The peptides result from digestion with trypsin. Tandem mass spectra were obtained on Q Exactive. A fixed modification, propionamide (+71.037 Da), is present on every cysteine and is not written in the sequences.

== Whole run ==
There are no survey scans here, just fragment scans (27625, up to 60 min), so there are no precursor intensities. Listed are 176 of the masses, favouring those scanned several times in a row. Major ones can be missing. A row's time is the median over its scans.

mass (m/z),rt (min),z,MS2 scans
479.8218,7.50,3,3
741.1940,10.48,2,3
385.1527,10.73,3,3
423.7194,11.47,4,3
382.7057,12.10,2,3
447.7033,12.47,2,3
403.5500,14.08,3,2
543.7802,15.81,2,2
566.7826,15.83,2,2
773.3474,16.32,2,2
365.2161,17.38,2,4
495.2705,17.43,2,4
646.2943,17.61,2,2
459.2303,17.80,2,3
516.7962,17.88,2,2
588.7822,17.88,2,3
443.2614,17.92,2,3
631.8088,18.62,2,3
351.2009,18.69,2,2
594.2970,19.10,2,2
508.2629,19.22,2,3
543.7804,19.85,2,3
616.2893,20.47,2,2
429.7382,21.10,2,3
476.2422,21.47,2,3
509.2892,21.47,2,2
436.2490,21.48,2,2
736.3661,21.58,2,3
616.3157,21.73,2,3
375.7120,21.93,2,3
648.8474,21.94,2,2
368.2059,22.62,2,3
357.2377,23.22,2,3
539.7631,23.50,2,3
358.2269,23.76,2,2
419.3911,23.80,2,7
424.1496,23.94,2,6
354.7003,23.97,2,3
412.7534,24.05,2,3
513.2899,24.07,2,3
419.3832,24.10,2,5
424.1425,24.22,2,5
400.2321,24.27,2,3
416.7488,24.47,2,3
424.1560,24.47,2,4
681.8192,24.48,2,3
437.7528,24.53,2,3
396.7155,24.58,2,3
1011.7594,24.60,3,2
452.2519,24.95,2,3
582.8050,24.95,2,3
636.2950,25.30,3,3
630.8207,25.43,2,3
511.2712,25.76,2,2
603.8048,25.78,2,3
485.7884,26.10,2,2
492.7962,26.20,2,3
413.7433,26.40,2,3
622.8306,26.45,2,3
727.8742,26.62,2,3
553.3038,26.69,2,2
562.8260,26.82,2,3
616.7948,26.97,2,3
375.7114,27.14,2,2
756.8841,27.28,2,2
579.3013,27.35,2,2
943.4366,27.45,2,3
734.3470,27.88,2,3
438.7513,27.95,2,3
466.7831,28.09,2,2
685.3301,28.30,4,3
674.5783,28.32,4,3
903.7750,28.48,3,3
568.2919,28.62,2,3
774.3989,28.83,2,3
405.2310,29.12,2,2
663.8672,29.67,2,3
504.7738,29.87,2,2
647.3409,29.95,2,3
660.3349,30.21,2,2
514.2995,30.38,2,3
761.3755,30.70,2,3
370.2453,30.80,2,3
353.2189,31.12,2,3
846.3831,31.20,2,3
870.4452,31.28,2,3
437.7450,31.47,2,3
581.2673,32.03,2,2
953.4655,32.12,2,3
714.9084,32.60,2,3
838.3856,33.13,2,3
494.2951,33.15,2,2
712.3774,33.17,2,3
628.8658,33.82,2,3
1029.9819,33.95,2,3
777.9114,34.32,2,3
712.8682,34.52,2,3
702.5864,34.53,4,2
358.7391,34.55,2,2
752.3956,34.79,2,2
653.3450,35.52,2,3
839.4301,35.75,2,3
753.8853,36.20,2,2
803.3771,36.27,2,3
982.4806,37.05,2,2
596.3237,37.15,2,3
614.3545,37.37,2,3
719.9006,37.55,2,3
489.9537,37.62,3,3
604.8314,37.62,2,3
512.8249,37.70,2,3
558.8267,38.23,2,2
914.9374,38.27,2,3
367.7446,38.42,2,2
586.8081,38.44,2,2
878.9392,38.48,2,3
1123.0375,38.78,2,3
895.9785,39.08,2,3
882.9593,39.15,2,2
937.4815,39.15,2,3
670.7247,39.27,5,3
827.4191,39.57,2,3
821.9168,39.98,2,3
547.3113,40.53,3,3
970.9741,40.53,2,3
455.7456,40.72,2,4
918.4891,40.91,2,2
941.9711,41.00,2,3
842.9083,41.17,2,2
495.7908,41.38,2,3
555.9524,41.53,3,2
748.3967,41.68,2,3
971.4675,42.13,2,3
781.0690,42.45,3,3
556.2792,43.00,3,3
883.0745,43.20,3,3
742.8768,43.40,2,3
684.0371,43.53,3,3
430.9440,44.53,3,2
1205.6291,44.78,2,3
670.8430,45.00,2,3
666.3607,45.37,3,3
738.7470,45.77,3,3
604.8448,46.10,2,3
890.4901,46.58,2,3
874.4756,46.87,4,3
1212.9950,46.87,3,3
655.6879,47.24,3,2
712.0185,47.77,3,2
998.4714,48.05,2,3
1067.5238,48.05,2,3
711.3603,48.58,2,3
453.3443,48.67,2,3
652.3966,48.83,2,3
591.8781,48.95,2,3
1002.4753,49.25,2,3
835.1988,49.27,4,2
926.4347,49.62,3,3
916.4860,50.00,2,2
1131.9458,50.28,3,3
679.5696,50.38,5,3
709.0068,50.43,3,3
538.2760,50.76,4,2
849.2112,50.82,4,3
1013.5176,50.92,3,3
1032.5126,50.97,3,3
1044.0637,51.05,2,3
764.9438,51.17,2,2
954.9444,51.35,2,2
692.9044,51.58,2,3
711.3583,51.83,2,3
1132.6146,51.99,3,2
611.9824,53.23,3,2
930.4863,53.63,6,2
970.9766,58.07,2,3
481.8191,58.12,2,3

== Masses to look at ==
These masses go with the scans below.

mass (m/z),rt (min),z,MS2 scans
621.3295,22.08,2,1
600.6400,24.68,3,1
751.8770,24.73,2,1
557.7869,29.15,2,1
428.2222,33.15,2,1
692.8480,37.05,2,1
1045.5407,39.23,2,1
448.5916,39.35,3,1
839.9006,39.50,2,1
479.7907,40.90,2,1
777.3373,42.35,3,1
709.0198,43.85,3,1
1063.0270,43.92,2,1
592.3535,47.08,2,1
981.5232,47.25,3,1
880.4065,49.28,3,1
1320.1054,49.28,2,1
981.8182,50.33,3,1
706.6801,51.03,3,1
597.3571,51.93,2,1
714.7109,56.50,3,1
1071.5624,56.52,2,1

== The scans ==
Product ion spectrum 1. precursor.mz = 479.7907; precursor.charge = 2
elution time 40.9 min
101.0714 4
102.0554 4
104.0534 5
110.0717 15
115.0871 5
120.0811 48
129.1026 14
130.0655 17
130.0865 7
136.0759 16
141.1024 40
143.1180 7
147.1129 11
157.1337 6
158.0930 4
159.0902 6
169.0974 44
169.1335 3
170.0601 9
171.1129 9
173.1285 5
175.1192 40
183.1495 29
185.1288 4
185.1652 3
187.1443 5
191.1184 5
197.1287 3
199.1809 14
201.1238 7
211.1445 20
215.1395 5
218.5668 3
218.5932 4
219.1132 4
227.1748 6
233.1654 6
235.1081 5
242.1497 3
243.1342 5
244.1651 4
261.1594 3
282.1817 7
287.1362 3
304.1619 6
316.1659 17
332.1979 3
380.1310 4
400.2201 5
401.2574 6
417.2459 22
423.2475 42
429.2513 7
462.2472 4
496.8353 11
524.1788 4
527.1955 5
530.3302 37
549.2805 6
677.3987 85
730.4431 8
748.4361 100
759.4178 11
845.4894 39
Plausible peptides:
* LPAFILER, 99%
Fragment assignments: 102.06: E immonium | 120.08: F immonium | 141.10: int. PA-CO | 158.09: y1-NH3 | 169.10: int. PA | 175.12: y1 | 183.15: a2 | 191.12: int. AF-CO | 199.18: int. IL-CO | 211.14: b2 | 215.14: int. LE-CO | 219.11: int. AF | 227.17: int. IL | 233.17: int. FI-CO | 243.13: int. LE | 261.16: int. FI | 282.18: b3 | 287.14: y2-NH3 | 304.16: y2 | 316.17: int. PAF | 332.20: int. AFI | 400.22: y3-NH3 | 401.26: a4 | 417.25: y3 | 423.25: y7^2 | 429.25: b4 | 530.33: y4 | 677.40: y5 | 748.44: y6 | 845.49: y7

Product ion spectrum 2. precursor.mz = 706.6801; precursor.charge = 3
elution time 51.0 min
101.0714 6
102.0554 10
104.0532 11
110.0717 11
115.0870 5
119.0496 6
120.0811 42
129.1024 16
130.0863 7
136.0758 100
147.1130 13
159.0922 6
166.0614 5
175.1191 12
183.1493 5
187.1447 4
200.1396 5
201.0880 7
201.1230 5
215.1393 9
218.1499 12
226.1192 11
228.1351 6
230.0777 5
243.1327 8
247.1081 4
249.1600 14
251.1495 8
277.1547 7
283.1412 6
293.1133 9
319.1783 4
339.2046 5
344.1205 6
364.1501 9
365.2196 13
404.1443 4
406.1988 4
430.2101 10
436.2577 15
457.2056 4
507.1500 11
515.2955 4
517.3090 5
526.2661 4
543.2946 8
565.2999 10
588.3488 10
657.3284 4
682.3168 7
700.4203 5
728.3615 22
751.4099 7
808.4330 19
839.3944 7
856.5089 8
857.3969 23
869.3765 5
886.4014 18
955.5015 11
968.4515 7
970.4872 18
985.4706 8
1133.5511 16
Plausible peptides:
* FGPQLNNDVYLEYEAFAK, 99%
Fragment assignments: 101.07: Q immonium | 102.06: E immonium | 120.08: F immonium | 129.10: y1-H2O | 130.09: y1-NH3 | 136.08: Y immonium | 147.11: y1 | 200.14: y2-H2O | 201.09: int. EA | 201.12: y2-NH3 | 215.14: int. LE-CO | 218.15: y2 | 226.12: int. PQ | 228.14: int. LN | 230.08: int. ND | 243.13: int. LE | 249.16: int. YL-CO | 277.15: int. YL | 283.14: int. GPQ | 293.11: int. EY | 339.20: int. PQL | 344.12: int. NND | 364.15: int. YEA | 365.22: y3 | 406.20: int. YLE | 430.21: b4 | 436.26: y4 | 457.21: int. LNND | 515.30: a5 | 526.27: b5-NH3 | 543.29: b5 | 565.30: y5 | 657.33: b6 | 682.32: int. PQLNND | 728.36: y6 | 839.39: y7-H2O | 857.40: y7 | 869.38: b8-NH3 | 886.40: b8 | 968.45: b9-NH3 | 970.49: y8 | 985.47: b9 | 1133.55: y9

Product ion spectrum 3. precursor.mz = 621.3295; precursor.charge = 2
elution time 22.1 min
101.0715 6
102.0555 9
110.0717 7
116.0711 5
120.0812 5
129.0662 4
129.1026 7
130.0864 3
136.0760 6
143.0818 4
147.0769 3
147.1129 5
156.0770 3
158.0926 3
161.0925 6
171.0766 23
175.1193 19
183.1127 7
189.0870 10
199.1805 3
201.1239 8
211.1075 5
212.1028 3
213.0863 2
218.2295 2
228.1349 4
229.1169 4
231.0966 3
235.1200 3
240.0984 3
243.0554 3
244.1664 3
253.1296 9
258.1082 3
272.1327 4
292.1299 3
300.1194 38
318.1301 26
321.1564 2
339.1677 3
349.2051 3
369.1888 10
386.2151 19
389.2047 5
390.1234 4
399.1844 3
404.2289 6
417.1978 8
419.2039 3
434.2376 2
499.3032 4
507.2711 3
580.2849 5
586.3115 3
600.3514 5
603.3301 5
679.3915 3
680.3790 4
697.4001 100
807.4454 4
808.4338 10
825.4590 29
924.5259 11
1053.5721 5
Plausible peptides:
* STEVQPTLPNR, 99%
Fragment assignments: 101.07: Q immonium | 102.06: E immonium | 158.09: y1-NH3 | 161.09: a2 | 171.08: b2-H2O | 175.12: y1 | 189.09: b2 | 201.12: int. EV-CO | 211.11: int. EV-H2O | 212.10: int. PN | 213.09: int. TE-H2O | 228.13: int. VQ | 229.12: int. EV | 231.10: int. TE | 272.13: y2-NH3 | 300.12: b3-H2O | 318.13: b3 | 349.21: y6^2 | 369.19: y3-NH3 | 386.22: y3 | 389.20: a4 | 399.18: b4-H2O | 404.23: y7-H2O^2 | 417.20: b4 | 499.30: y4 | 600.35: y5 | 679.39: y6-H2O | 680.38: y6-NH3 | 697.40: y6 | 807.45: y7-H2O | 808.43: y7-NH3 | 825.46: y7 | 924.53: y8 | 1053.57: y9

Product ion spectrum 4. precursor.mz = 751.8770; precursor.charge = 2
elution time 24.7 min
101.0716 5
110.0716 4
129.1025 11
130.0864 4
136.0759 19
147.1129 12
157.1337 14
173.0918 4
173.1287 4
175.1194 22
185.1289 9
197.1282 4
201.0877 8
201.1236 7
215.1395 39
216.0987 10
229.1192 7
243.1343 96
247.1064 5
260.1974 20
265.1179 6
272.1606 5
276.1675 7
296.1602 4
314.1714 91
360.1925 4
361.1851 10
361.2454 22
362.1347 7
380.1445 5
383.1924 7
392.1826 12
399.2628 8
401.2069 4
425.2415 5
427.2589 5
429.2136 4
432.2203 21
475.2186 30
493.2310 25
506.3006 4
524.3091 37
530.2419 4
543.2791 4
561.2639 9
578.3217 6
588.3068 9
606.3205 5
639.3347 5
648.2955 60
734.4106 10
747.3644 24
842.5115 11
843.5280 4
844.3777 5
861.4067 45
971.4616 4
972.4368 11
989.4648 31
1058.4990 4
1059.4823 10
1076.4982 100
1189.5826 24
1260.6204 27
Plausible peptides:
* LEALSQNVSEAGER, 99%
Fragment assignments: 101.07: Q immonium | 157.13: int. AL-CO | 173.09: int. EA-CO | 173.13: int. LS-CO | 175.12: y1 | 185.13: int. AL | 201.09: int. EA | 201.12: int. LS | 215.14: a2 | 216.10: int. SQ | 243.13: b2 | 272.16: int. ALS | 296.16: b3-H2O | 314.17: b3 | 361.19: y3 | 399.26: a4 | 401.21: int. EALS | 427.26: b4 | 432.22: y4 | 530.24: y10-NH3^2 | 561.26: y5 | 648.30: y6 | 747.36: y7 | 844.38: y8-NH3 | 861.41: y8 | 971.46: y9-H2O | 972.44: y9-NH3 | 989.46: y9 | 1076.50: y10 | 1189.58: y11 | 1260.62: y12

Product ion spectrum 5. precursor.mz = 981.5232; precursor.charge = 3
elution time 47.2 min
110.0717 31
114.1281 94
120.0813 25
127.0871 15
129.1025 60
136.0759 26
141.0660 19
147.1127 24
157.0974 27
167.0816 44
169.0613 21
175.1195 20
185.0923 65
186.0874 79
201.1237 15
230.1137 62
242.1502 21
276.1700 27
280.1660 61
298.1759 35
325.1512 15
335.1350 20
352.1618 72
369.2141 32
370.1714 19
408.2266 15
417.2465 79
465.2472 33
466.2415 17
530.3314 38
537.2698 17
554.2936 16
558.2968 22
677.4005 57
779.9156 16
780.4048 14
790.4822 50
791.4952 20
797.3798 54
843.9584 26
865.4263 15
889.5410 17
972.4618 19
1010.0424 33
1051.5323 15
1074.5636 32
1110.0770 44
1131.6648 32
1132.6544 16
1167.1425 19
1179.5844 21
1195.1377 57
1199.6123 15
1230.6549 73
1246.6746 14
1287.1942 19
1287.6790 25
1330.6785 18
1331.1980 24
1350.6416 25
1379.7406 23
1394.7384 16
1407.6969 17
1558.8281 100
Plausible peptides:
* ANPSIAGLAEGQFKPSQDGNAVLFIGNVK, 99%
Fragment assignments: 120.08: F immonium | 129.10: y1-H2O | 147.11: y1 | 157.10: int. PS-CO | 167.08: int. PS-H2O | 169.06: b2-NH3 | 185.09: int. PS | 186.09: b2 | 201.12: int. SI | 242.15: int. IAG | 276.17: int. FK | 280.17: int. PSI-H2O | 298.18: int. PSI | 352.16: b4-H2O | 369.21: int. PSIA | 370.17: b4 | 417.25: y4 | 465.25: b5-H2O | 530.33: y5 | 537.27: b6-NH3 | 554.29: b6 | 677.40: y6 | 779.92: y15^2 | 790.48: y7 | 843.96: y16^2 | 889.54: y8 | 1010.04: y19^2 | 1074.56: y20^2 | 1110.08: y21^2 | 1131.66: y11 | 1195.14: y23^2 | 1230.65: y24^2 | 1246.67: y12 | 1287.19: y25^2 | 1558.83: y15

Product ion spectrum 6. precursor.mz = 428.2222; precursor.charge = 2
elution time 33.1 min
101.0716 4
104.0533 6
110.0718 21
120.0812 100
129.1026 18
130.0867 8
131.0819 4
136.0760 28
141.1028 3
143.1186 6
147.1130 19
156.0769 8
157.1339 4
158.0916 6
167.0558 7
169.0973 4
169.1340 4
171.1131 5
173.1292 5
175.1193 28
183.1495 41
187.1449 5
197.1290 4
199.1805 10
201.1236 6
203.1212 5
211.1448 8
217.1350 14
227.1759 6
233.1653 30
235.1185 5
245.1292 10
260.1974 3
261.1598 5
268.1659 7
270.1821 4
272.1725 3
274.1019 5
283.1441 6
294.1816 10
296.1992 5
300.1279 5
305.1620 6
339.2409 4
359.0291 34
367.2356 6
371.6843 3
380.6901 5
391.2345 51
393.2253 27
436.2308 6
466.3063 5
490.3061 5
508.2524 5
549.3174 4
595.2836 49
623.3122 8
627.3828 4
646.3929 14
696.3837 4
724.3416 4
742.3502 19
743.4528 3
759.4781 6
Plausible peptides:
* LFSDAFR, 98%
Fragment assignments: 120.08: F immonium | 158.09: y1-NH3 | 175.12: y1 | 233.17: a2 | 261.16: b2 | 274.10: int. SDA | 305.16: y2-NH3 | 371.68: y6^2 | 393.23: y3 | 508.25: y4 | 595.28: y5 | 724.34: y6-H2O | 742.35: y6

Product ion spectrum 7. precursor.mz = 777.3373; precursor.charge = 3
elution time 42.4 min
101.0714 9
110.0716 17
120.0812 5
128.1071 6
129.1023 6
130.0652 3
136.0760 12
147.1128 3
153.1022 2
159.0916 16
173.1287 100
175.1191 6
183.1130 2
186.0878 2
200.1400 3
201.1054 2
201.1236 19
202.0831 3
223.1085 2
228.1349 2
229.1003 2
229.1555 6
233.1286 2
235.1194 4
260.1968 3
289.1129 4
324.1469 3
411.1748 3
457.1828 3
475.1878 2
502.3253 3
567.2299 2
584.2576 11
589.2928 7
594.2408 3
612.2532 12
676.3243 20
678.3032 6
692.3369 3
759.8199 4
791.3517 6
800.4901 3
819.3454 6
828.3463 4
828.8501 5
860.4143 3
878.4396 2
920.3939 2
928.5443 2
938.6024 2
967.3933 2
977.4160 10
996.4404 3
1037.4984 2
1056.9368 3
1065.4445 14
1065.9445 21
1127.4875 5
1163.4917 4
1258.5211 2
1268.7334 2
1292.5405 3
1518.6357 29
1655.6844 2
Plausible peptides:
* TVSNSWHPEEWGEDSPWMR, 99%
Fragment assignments: 110.07: H immonium | 159.09: W immonium | 173.13: a2 | 175.12: y1 | 183.11: b2-H2O | 201.12: b2 | 202.08: int. SN | 235.12: int. HP | 289.11: int. SNS | 324.15: int. WH | 411.17: int. SWH | 584.26: b10^2 | 589.29: y4 | 676.32: y5 | 759.82: y12^2 | 791.35: y6 | 819.35: y13-H2O^2 | 828.35: y13^2 | 828.85: y13^2 M+1 | 920.39: y7 | 977.42: y8 | 1056.94: y17-NH3^2 | 1065.44: y17^2 | 1065.94: y17^2 M+1 | 1163.49: y9 | 1292.54: y10 | 1518.64: y12 | 1655.68: y13

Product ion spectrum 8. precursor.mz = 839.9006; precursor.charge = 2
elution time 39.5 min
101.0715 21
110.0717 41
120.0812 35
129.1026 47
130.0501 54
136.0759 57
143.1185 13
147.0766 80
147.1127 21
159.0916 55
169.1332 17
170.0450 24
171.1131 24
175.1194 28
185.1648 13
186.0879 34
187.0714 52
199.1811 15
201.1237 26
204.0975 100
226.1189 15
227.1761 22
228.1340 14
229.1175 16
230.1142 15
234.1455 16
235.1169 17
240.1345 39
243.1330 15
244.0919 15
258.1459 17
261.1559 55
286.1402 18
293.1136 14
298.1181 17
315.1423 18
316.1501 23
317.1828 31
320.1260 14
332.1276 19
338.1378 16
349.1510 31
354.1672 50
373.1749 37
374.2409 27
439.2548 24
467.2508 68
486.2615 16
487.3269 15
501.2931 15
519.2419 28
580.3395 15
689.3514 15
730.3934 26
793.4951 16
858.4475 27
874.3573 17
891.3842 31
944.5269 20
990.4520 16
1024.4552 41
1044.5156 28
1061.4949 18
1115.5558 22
Plausible peptides:
* ANYAEDQVVAVSDLGQ, 99%
Fragment assignments: 101.07: Q immonium | 130.05: y1-NH3 | 136.08: Y immonium | 147.08: y1 | 186.09: b2 | 187.07: y2-NH3 | 204.10: y2 | 240.13: int. AVS-H2O | 258.15: int. AVS | 286.14: int. DLG | 316.15: int. SDL | 317.18: y3 | 332.13: b3-NH3 | 349.15: b3 | 373.17: int. AVSD | 519.24: y5 | 689.35: y7 | 874.36: b8-NH3 | 891.38: b8 | 990.45: b9 | 1061.49: b10

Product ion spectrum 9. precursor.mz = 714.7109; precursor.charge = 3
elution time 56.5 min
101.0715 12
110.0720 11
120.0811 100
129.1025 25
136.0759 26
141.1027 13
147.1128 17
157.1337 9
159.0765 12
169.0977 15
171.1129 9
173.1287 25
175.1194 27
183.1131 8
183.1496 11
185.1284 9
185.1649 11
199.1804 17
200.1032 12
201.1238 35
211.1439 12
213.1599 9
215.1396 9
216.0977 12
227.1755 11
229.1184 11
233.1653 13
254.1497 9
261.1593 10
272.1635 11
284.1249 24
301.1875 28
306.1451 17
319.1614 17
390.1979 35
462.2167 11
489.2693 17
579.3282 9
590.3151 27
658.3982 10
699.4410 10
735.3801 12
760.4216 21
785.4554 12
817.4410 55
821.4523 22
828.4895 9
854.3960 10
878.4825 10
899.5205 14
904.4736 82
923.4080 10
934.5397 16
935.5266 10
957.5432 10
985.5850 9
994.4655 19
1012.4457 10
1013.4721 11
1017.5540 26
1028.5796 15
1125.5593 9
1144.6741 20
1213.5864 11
Plausible peptides:
* TGFFSSNLSALLSGGLTVAGDK, 99%
Fragment assignments: 120.08: F immonium | 129.10: y1-H2O | 147.11: y1 | 157.13: int. AL-CO | 159.08: b2 | 171.11: int. GL | 173.13: int. LS-CO | 183.11: int. LS-H2O | 185.13: int. AL | 199.18: int. LL-CO | 201.12: int. LS | 215.14: int. LT | 227.18: int. LL | 306.15: b3 | 319.16: y3 | 390.20: y4 | 489.27: y5 | 590.32: y6 | 760.42: y8 | 817.44: y9 | 904.47: y10 | 994.47: b10-H2O | 1017.55: y11 | 1125.56: b11

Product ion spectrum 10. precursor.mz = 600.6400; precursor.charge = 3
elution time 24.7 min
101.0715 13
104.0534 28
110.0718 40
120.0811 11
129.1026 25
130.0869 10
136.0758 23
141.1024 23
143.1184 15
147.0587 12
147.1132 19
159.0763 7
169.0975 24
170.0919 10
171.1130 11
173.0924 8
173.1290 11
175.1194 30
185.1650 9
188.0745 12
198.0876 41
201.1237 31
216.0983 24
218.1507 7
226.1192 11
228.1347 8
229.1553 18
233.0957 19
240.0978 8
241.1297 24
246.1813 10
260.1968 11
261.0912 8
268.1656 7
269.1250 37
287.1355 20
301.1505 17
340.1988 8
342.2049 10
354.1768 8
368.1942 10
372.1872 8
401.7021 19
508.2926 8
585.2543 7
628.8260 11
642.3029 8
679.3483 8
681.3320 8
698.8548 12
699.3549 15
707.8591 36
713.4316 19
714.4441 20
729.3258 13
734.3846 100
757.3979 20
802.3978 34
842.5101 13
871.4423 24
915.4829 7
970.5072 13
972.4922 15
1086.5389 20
Plausible peptides:
* GGTAVGTGLNTHPEYAVR, 99%
Fragment assignments: 110.07: H immonium | 136.08: Y immonium | 143.12: int. AV-CO | 159.08: int. GT | 171.11: int. AV | 173.09: int. TA | 175.12: y1 | 198.09: b3-H2O | 216.10: b3 | 228.13: int. LN | 269.13: b4-H2O | 287.14: b4 | 368.19: b5-H2O | 508.29: y4 | 628.83: y11^2 | 679.35: y12^2 | 698.85: y13-H2O^2 | 699.35: y13-H2O^2 M+1 | 707.86: y13^2 | 734.38: y6 | 757.40: y14^2 | 871.44: y7 | 972.49: y8 | 1086.54: y9

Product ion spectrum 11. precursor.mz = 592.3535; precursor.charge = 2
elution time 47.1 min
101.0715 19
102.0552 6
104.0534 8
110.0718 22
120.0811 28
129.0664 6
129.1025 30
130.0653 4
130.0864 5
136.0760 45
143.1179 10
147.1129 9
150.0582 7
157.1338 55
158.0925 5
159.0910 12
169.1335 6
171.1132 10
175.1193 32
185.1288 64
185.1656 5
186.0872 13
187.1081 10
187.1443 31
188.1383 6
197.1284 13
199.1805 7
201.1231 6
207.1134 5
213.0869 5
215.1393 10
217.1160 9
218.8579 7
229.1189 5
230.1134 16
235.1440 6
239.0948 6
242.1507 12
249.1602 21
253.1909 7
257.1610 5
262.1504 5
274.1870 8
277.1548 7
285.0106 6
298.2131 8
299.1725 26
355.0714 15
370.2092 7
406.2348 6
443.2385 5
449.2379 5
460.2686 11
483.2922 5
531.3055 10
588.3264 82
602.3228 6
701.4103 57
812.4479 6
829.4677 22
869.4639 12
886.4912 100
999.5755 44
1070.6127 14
Plausible peptides:
* LALGQLGAWVR, 99%
Fragment assignments: 101.07: Q immonium | 129.07: int. GA | 143.12: int. LG-CO | 157.13: a2 | 158.09: y1-NH3 | 159.09: W immonium | 171.11: int. LG | 175.12: y1 | 185.13: b2 | 186.09: int. GQ | 242.15: int. QL | 257.16: y2-NH3 | 274.19: y2 | 298.21: b3 | 299.17: int. LGQ | 370.21: int. ALGQ | 443.24: y3-NH3 | 460.27: y3 | 483.29: b5 | 531.31: y4 | 588.33: y5 | 701.41: y6 | 812.45: y7-NH3 | 829.47: y7 | 869.46: y8-NH3 | 886.49: y8 | 999.58: y9 | 1070.61: y10

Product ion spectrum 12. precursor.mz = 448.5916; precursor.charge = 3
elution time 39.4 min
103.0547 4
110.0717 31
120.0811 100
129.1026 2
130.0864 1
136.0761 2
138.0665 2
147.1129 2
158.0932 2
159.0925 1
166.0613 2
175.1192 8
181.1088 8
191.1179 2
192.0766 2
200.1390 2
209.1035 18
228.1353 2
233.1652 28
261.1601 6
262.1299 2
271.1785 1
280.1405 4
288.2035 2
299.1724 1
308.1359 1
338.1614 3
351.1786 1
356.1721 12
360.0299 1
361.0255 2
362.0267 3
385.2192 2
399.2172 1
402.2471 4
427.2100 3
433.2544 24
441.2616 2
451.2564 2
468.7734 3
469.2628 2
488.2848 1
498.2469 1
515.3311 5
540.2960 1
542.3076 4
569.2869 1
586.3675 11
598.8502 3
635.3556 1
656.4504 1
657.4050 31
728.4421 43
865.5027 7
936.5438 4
Plausible peptides:
* FLFAHAAALNLR, 99%
Fragment assignments: 110.07: H immonium | 120.08: F immonium | 158.09: y1-NH3 | 175.12: y1 | 181.11: int. AH-CO | 200.14: int. LN-CO | 209.10: int. AH | 228.14: int. LN | 233.17: a2 | 261.16: b2 | 271.18: y2-NH3 | 280.14: int. AHA | 288.20: y2 | 299.17: int. ALN | 351.18: int. AHAA | 356.17: int. FAH | 385.22: y3-NH3 | 402.25: y3 | 427.21: int. FAHA | 433.25: y8^2 | 468.77: y9^2 | 515.33: y4 | 542.31: y10^2 | 586.37: y5 | 598.85: y11^2 | 657.41: y6 | 728.44: y7 | 865.50: y8 | 936.54: y9

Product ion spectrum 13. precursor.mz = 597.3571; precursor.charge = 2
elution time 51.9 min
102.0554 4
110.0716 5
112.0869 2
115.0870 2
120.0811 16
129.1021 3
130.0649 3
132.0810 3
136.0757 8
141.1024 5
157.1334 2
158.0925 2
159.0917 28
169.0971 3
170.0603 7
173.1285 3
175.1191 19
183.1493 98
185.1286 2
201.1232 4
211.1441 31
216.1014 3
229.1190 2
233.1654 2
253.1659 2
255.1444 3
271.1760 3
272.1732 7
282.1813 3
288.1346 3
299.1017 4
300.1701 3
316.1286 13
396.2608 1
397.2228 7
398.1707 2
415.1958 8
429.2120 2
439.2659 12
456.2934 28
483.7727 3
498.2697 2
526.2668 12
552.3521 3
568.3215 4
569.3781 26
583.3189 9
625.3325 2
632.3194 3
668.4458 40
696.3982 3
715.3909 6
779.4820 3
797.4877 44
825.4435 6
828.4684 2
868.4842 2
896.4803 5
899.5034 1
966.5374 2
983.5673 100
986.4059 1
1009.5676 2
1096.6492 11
Plausible peptides:
* PIWEVLPALR, 99%
Fragment assignments: 102.06: E immonium | 112.09: R-NH3 immonium | 141.10: int. PA-CO | 157.13: int. AL-CO | 158.09: y1-NH3 | 159.09: W immonium | 169.10: int. PA | 175.12: y1 | 183.15: a2 | 185.13: int. AL | 201.12: int. EV-CO | 211.14: b2 | 229.12: int. EV | 271.18: y2-NH3 | 272.17: int. IW-CO | 282.18: int. LPA | 288.13: int. WE-CO | 300.17: int. IW | 316.13: int. WE | 397.22: b3 | 415.20: int. WEV | 429.21: int. IWE | 439.27: y4-NH3 | 456.29: y4 | 483.77: y8-NH3^2 | 498.27: a4 | 526.27: b4 | 552.35: y5-NH3 | 569.38: y5 | 625.33: b5 | 668.45: y6 | 779.48: y7-H2O | 797.49: y7 | 966.54: y8-NH3 | 983.57: y8 | 1096.65: y9

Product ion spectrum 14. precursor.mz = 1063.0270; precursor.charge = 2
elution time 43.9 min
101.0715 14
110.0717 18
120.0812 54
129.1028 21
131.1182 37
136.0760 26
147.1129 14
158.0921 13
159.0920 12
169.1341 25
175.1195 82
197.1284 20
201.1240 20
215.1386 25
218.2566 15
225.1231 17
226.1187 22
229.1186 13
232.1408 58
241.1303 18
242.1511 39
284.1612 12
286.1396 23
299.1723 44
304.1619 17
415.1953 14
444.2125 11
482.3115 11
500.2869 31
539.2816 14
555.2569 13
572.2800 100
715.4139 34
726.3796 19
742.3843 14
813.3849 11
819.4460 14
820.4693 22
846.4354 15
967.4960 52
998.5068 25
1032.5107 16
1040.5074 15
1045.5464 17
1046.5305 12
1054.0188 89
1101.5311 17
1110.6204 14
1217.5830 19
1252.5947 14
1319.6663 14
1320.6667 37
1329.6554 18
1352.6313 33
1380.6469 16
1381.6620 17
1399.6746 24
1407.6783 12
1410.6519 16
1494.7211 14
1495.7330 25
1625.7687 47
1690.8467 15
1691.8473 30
Plausible peptides:
* EITRPEFGYGMEGLLQER, 90%
Fragment assignments: 101.07: Q immonium | 120.08: F immonium | 136.08: Y immonium | 158.09: y1-NH3 | 175.12: y1 | 215.14: a2 | 225.12: b2-H2O | 304.16: y2 | 415.20: y3-NH3 | 500.29: b4 | 715.41: y6 | 726.38: b6 | 813.38: y14^2 | 998.51: y17^2 | 1032.51: y9 | 1054.02: p-H2O^2 | 1252.59: y11 | 1381.66: y12-H2O | 1399.67: y12 | 1410.65: b12 | 1625.77: y14

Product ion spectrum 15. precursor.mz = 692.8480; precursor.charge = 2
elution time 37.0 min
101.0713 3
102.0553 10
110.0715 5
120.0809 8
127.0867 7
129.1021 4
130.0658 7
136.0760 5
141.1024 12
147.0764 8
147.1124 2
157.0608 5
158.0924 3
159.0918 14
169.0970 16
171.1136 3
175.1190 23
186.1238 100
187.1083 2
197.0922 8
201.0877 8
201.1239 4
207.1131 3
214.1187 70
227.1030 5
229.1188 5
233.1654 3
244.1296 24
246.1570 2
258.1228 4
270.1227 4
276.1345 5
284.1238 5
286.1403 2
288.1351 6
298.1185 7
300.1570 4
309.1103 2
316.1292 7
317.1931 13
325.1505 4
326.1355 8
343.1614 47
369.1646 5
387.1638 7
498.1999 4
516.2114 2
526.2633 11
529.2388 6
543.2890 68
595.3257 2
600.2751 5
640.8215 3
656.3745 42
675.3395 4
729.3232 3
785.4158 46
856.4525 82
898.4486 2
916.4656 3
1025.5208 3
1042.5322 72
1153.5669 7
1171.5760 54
Plausible peptides:
* NVEWAELPEAAR, 99%
Fragment assignments: 102.06: E immonium | 158.09: y1-NH3 | 159.09: W immonium | 175.12: y1 | 186.12: a2 | 197.09: b2-NH3 | 201.09: int. AE | 201.12: int. VE-CO | 214.12: b2 | 227.10: int. PE | 229.12: int. VE | 246.16: y2 | 258.12: int. WA | 288.14: int. EW-CO | 298.12: int. EW-H2O | 316.13: int. EW | 317.19: y3 | 325.15: b3-H2O | 326.14: b3-NH3 | 343.16: b3 | 387.16: int. EWA | 516.21: int. EWAE | 526.26: y5-NH3 | 529.24: b4 | 543.29: y5 | 600.28: b5 | 656.37: y6 | 729.32: b6 | 785.42: y7 | 856.45: y8 | 1042.53: y9 | 1153.57: y10-H2O | 1171.58: y10

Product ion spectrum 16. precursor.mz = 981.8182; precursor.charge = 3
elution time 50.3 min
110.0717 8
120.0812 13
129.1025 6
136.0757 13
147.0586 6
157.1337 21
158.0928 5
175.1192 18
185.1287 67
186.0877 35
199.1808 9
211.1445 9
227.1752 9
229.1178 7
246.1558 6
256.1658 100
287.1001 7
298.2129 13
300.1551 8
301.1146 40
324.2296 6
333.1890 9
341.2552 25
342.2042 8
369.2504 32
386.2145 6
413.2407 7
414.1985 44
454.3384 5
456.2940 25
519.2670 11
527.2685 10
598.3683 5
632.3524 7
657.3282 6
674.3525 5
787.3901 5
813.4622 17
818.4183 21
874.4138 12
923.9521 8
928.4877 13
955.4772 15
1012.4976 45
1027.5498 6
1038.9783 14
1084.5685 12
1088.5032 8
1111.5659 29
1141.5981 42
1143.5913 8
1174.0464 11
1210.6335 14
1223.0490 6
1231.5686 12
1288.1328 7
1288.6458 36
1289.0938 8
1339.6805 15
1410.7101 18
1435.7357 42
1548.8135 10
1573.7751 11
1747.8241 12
Plausible peptides:
* LAALLDGNVDDVCYAEVVGHGEIWSAR, 99%
Fragment assignments: 110.07: H immonium | 136.08: Y immonium | 157.13: a2 | 158.09: y1-NH3 | 175.12: y1 | 185.13: b2 | 199.18: int. LL-CO | 227.18: int. LL | 229.12: int. LD | 246.16: y2 | 256.17: b3 | 287.10: int. DGN | 298.21: int. ALL | 300.16: int. AEV | 333.19: y3 | 341.26: a4 | 342.20: int. LLD | 369.25: b4 | 413.24: int. ALLD | 519.27: y4 | 632.35: y5 | 787.39: y14^2 | 818.42: y7 | 874.41: y15^2 | 923.95: y16^2 | 955.48: y8 | 1012.50: y9 | 1038.98: y18^2 | 1088.50: y19^2 | 1111.57: y10 | 1174.05: y21^2 | 1210.63: y11 | 1223.05: y22-NH3^2 | 1231.57: y22^2 | 1339.68: y12 | 1410.71: y13 | 1573.78: y14 | 1747.82: y15

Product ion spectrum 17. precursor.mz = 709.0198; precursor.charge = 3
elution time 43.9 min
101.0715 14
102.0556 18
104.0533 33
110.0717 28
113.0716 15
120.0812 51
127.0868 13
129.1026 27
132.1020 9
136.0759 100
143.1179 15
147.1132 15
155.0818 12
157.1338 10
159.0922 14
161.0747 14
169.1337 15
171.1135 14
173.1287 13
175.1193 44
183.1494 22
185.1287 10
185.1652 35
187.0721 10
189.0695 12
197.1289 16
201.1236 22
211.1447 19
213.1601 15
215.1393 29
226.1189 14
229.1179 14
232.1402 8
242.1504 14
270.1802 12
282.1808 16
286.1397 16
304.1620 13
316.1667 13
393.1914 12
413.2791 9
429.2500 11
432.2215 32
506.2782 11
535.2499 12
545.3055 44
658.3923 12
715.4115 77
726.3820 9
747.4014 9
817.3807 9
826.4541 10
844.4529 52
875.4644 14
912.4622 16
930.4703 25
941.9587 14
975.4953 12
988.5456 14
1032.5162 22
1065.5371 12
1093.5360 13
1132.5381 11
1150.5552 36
Same neutral mass as scan 14, in a different charge state and at about the same time. Shared peaks include that scan's b6, y1, y2, y6 and y9.
Plausible peptides:
* EITRPEFGYGMEGLLQER, 99%
Fragment assignments: 101.07: Q immonium | 102.06: a1 | 104.05: M immonium | 120.08: F immonium | 136.08: Y immonium | 143.12: int. GL-CO | 161.07: int. GM-CO | 171.11: int. GL | 175.12: y1 | 187.07: int. EG | 189.07: int. GM | 215.14: a2 | 242.15: int. LQ | 304.16: y2 | 432.22: y3 | 545.31: y4 | 658.39: y5 | 715.41: y6 | 726.38: b6 | 844.45: y7 | 912.46: b8-H2O | 930.47: b8 | 941.96: y16^2 | 975.50: y8 | 1032.52: y9 | 1065.54: a9 | 1093.54: b9 | 1132.54: b10-H2O | 1150.56: b10

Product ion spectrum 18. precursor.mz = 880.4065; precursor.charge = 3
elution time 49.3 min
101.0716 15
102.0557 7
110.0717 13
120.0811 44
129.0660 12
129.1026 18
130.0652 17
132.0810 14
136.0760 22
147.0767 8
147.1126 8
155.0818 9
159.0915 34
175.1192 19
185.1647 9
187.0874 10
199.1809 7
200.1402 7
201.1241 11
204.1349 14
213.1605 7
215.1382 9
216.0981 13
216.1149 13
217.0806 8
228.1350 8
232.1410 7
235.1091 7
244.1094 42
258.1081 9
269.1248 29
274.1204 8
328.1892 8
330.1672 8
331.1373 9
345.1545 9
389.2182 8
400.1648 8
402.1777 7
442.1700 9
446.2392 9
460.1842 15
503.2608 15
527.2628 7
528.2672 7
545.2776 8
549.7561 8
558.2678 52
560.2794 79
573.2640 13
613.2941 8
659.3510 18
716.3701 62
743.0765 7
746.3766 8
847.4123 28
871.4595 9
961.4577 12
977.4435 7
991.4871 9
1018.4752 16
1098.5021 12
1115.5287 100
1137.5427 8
Plausible peptides:
* GWTDITSFSWGASQPGNMGVGGGGGAGK, 99%
Fragment assignments: 101.07: Q immonium | 120.08: F immonium | 129.07: int. GA | 129.10: y1-H2O | 147.11: y1 | 155.08: int. PG | 159.09: W immonium | 204.13: y2 | 215.14: int. IT | 216.10: int. SQ | 216.11: a2 | 217.08: int. TD | 235.11: int. SF | 244.11: b2 | 269.12: int. PGN | 274.12: int. SW | 330.17: int. TDI | 345.15: b3 | 389.22: y5 | 400.16: int. PGNM | 402.18: int. SWGA | 442.17: b4-H2O | 446.24: y6 | 460.18: b4 | 503.26: y7 | 545.28: a5 | 549.76: y14-NH3^2 | 558.27: y14^2 | 560.28: y8 | 573.26: b5 | 659.35: y9 | 716.37: y10 | 847.41: y11 | 961.46: y12 | 977.44: b9-H2O | 1018.48: y13 | 1098.50: y14-NH3 | 1115.53: y14

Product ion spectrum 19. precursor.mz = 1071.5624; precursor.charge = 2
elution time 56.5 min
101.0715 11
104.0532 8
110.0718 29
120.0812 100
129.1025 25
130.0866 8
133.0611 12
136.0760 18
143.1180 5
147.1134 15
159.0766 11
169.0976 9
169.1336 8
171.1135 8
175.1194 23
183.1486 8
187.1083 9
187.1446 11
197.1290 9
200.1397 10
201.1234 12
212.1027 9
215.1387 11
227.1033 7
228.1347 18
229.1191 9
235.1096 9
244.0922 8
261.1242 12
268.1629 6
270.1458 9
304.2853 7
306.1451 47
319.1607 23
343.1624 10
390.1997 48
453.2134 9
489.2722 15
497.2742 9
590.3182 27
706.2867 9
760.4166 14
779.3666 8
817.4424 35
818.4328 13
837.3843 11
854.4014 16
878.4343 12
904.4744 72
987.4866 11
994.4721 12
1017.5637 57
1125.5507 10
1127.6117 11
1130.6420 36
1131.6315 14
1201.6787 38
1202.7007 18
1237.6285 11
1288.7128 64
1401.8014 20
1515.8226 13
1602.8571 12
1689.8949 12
Same neutral mass as scan 9, in a different charge state and at about the same time. Shared peaks include scan 9's y3, y4, y5, y6, y8, y9, y10 and y11.
Plausible peptides:
* TGFFSSNLSALLSGGLTVAGDK, 99%
Fragment assignments: 120.08: F immonium | 129.10: y1-H2O | 130.09: y1-NH3 | 143.12: int. GL-CO | 147.11: y1 | 159.08: b2 | 171.11: int. GL | 187.14: int. LT-CO | 197.13: int. LT-H2O | 200.14: int. NL-CO | 201.12: int. LS | 215.14: int. LT | 228.13: int. NL | 235.11: int. FS | 244.09: int. AGD | 306.15: b3 | 319.16: y3 | 343.16: int. VAGD | 390.20: y4 | 453.21: b4 | 489.27: y5 | 590.32: y6 | 760.42: y8 | 817.44: y9 | 837.38: b8-NH3 | 854.40: b8 | 904.47: y10 | 994.47: b10-H2O | 1017.56: y11 | 1125.55: b11 | 1130.64: y12 | 1201.68: y13 | 1288.71: y14 | 1401.80: y15 | 1515.82: y16 | 1602.86: y17 | 1689.89: y18

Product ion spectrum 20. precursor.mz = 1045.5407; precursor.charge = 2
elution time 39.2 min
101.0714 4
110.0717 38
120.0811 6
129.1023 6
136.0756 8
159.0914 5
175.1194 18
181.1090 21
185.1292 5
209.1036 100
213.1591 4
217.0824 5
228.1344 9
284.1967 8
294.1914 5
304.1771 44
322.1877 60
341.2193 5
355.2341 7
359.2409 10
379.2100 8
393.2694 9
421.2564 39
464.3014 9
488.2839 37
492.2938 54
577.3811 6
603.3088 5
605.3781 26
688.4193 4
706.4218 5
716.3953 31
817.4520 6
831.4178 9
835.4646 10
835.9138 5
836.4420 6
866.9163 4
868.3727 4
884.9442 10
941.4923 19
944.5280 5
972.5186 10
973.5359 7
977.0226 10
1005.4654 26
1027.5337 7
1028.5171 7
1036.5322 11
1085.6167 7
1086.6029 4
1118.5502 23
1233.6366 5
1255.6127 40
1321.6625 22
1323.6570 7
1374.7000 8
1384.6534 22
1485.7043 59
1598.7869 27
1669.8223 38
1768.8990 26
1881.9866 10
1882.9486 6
Plausible peptides:
* HAIVAITEHICDIDELAR, 99%
Fragment assignments: 110.07: H immonium | 175.12: y1 | 181.11: a2 | 185.13: int. AI | 209.10: b2 | 213.16: int. IV | 284.20: int. AIV | 294.19: a3 | 304.18: b3-H2O | 322.19: b3 | 355.23: int. AIVA | 359.24: y3 | 421.26: b4 | 464.30: a5 | 488.28: y4 | 492.29: b5 | 577.38: a6 | 603.31: y5 | 605.38: b6 | 688.42: b7-H2O | 706.42: b7 | 716.40: y6 | 817.45: b8-H2O | 831.42: y7 | 835.46: b8 | 884.94: y15^2 | 941.49: y16^2 | 944.53: a9 | 972.52: b9 | 1005.47: y8 | 1036.53: p-H2O^2 | 1085.62: b10 | 1118.55: y9 | 1255.61: y10 | 1384.65: y11 | 1485.70: y12 | 1598.79: y13 | 1669.82: y14 | 1768.90: y15 | 1881.99: y16

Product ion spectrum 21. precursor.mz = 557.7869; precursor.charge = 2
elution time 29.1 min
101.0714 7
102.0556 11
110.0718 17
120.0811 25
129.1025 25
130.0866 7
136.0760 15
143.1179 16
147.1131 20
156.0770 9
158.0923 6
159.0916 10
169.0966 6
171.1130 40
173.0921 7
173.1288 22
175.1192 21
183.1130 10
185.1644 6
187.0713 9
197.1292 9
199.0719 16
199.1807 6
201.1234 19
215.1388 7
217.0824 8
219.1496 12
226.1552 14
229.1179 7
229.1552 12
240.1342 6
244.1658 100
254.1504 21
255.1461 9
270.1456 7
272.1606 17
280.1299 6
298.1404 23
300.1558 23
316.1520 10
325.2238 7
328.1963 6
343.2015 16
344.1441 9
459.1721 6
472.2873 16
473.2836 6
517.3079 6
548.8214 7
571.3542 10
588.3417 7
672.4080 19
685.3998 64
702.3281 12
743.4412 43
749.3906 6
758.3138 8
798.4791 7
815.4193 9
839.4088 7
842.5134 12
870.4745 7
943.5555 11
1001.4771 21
Plausible peptides:
* IGEIDDLDPK, 99%
Fragment assignments: 102.06: E immonium | 129.10: y1-H2O | 130.09: y1-NH3 | 143.12: a2 | 147.11: y1 | 171.11: b2 | 226.16: y2-H2O | 244.17: y2 | 272.16: a3 | 300.16: b3 | 344.14: int. IDD | 459.17: int. DDLD | 702.33: y6 | 815.42: y7 | 1001.48: y9

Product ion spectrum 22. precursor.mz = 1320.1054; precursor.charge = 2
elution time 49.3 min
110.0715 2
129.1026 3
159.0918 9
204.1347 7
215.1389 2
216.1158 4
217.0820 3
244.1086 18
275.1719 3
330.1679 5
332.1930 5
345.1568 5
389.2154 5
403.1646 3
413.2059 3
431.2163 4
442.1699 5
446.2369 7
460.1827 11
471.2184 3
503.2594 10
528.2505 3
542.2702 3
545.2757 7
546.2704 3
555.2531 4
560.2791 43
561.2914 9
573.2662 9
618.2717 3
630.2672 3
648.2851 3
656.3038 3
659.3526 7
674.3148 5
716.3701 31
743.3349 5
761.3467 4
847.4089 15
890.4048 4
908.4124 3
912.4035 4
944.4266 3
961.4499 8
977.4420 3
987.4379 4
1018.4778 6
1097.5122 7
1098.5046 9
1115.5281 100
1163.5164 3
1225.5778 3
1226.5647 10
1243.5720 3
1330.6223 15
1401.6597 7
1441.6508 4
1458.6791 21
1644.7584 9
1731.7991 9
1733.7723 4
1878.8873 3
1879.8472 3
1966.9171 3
Same neutral mass as scan 18, in a different charge state and at about the same time. The peaks in common include that scan's y7, y8, y9, y10, y11, y12, y13 and y14.
Plausible peptides:
* GWTDITSFSWGASQPGNMGVGGGGGAGK, 99%
Fragment assignments: 129.10: y1-H2O | 159.09: W immonium | 204.13: y2 | 215.14: int. IT | 216.12: a2 | 217.08: int. TD | 244.11: b2 | 275.17: y3 | 330.17: int. TDI | 332.19: y4 | 345.16: b3 | 389.22: y5 | 403.16: int. WTD | 431.22: int. TDIT | 442.17: b4-H2O | 446.24: y6 | 460.18: b4 | 503.26: y7 | 545.28: a5 | 555.25: b5-H2O | 560.28: y8 | 573.27: b5 | 656.30: b6-H2O | 659.35: y9 | 674.31: b6 | 716.37: y10 | 743.33: b7-H2O | 761.35: b7 | 847.41: y11 | 890.40: b8-H2O | 908.41: b8 | 944.43: y12-NH3 | 961.45: y12 | 977.44: b9-H2O | 1018.48: y13 | 1098.50: y14-NH3 | 1115.53: y14 | 1163.52: b10-H2O | 1226.56: y15-NH3 | 1330.62: y16 | 1401.66: y17 | 1441.65: y18-NH3 | 1458.68: y18 | 1644.76: y19 | 1731.80: y20

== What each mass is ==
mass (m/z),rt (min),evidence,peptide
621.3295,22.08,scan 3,STEVQPTLPNR
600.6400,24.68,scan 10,GGTAVGTGLNTHPEYAVR
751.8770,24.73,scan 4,LEALSQNVSEAGER
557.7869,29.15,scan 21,IGEIDDLDPK
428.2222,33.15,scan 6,LFSDAFR
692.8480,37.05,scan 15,NVEWAELPEAAR
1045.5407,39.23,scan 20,HAIVAITEHICDIDELAR
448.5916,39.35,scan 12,FLFAHAAALNLR
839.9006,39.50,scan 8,ANYAEDQVVAVSDLGQ
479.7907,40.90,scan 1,LPAFILER
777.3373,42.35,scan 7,TVSNSWHPEEWGEDSPWMR
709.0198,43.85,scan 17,EITRPEFGYGMEGLLQER
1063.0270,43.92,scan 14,EITRPEFGYGMEGLLQER
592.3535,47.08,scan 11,LALGQLGAWVR
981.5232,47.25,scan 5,ANPSIAGLAEGQFKPSQDGNAVLFIGNVK
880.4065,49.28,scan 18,GWTDITSFSWGASQPGNMGVGGGGGAGK
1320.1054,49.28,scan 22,GWTDITSFSWGASQPGNMGVGGGGGAGK
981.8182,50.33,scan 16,LAALLDGNVDDVCYAEVVGHGEIWSAR
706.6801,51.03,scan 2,FGPQLNNDVYLEYEAFAK
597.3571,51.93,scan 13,PIWEVLPALR
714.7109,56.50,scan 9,TGFFSSNLSALLSGGLTVAGDK
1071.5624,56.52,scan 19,TGFFSSNLSALLSGGLTVAGDK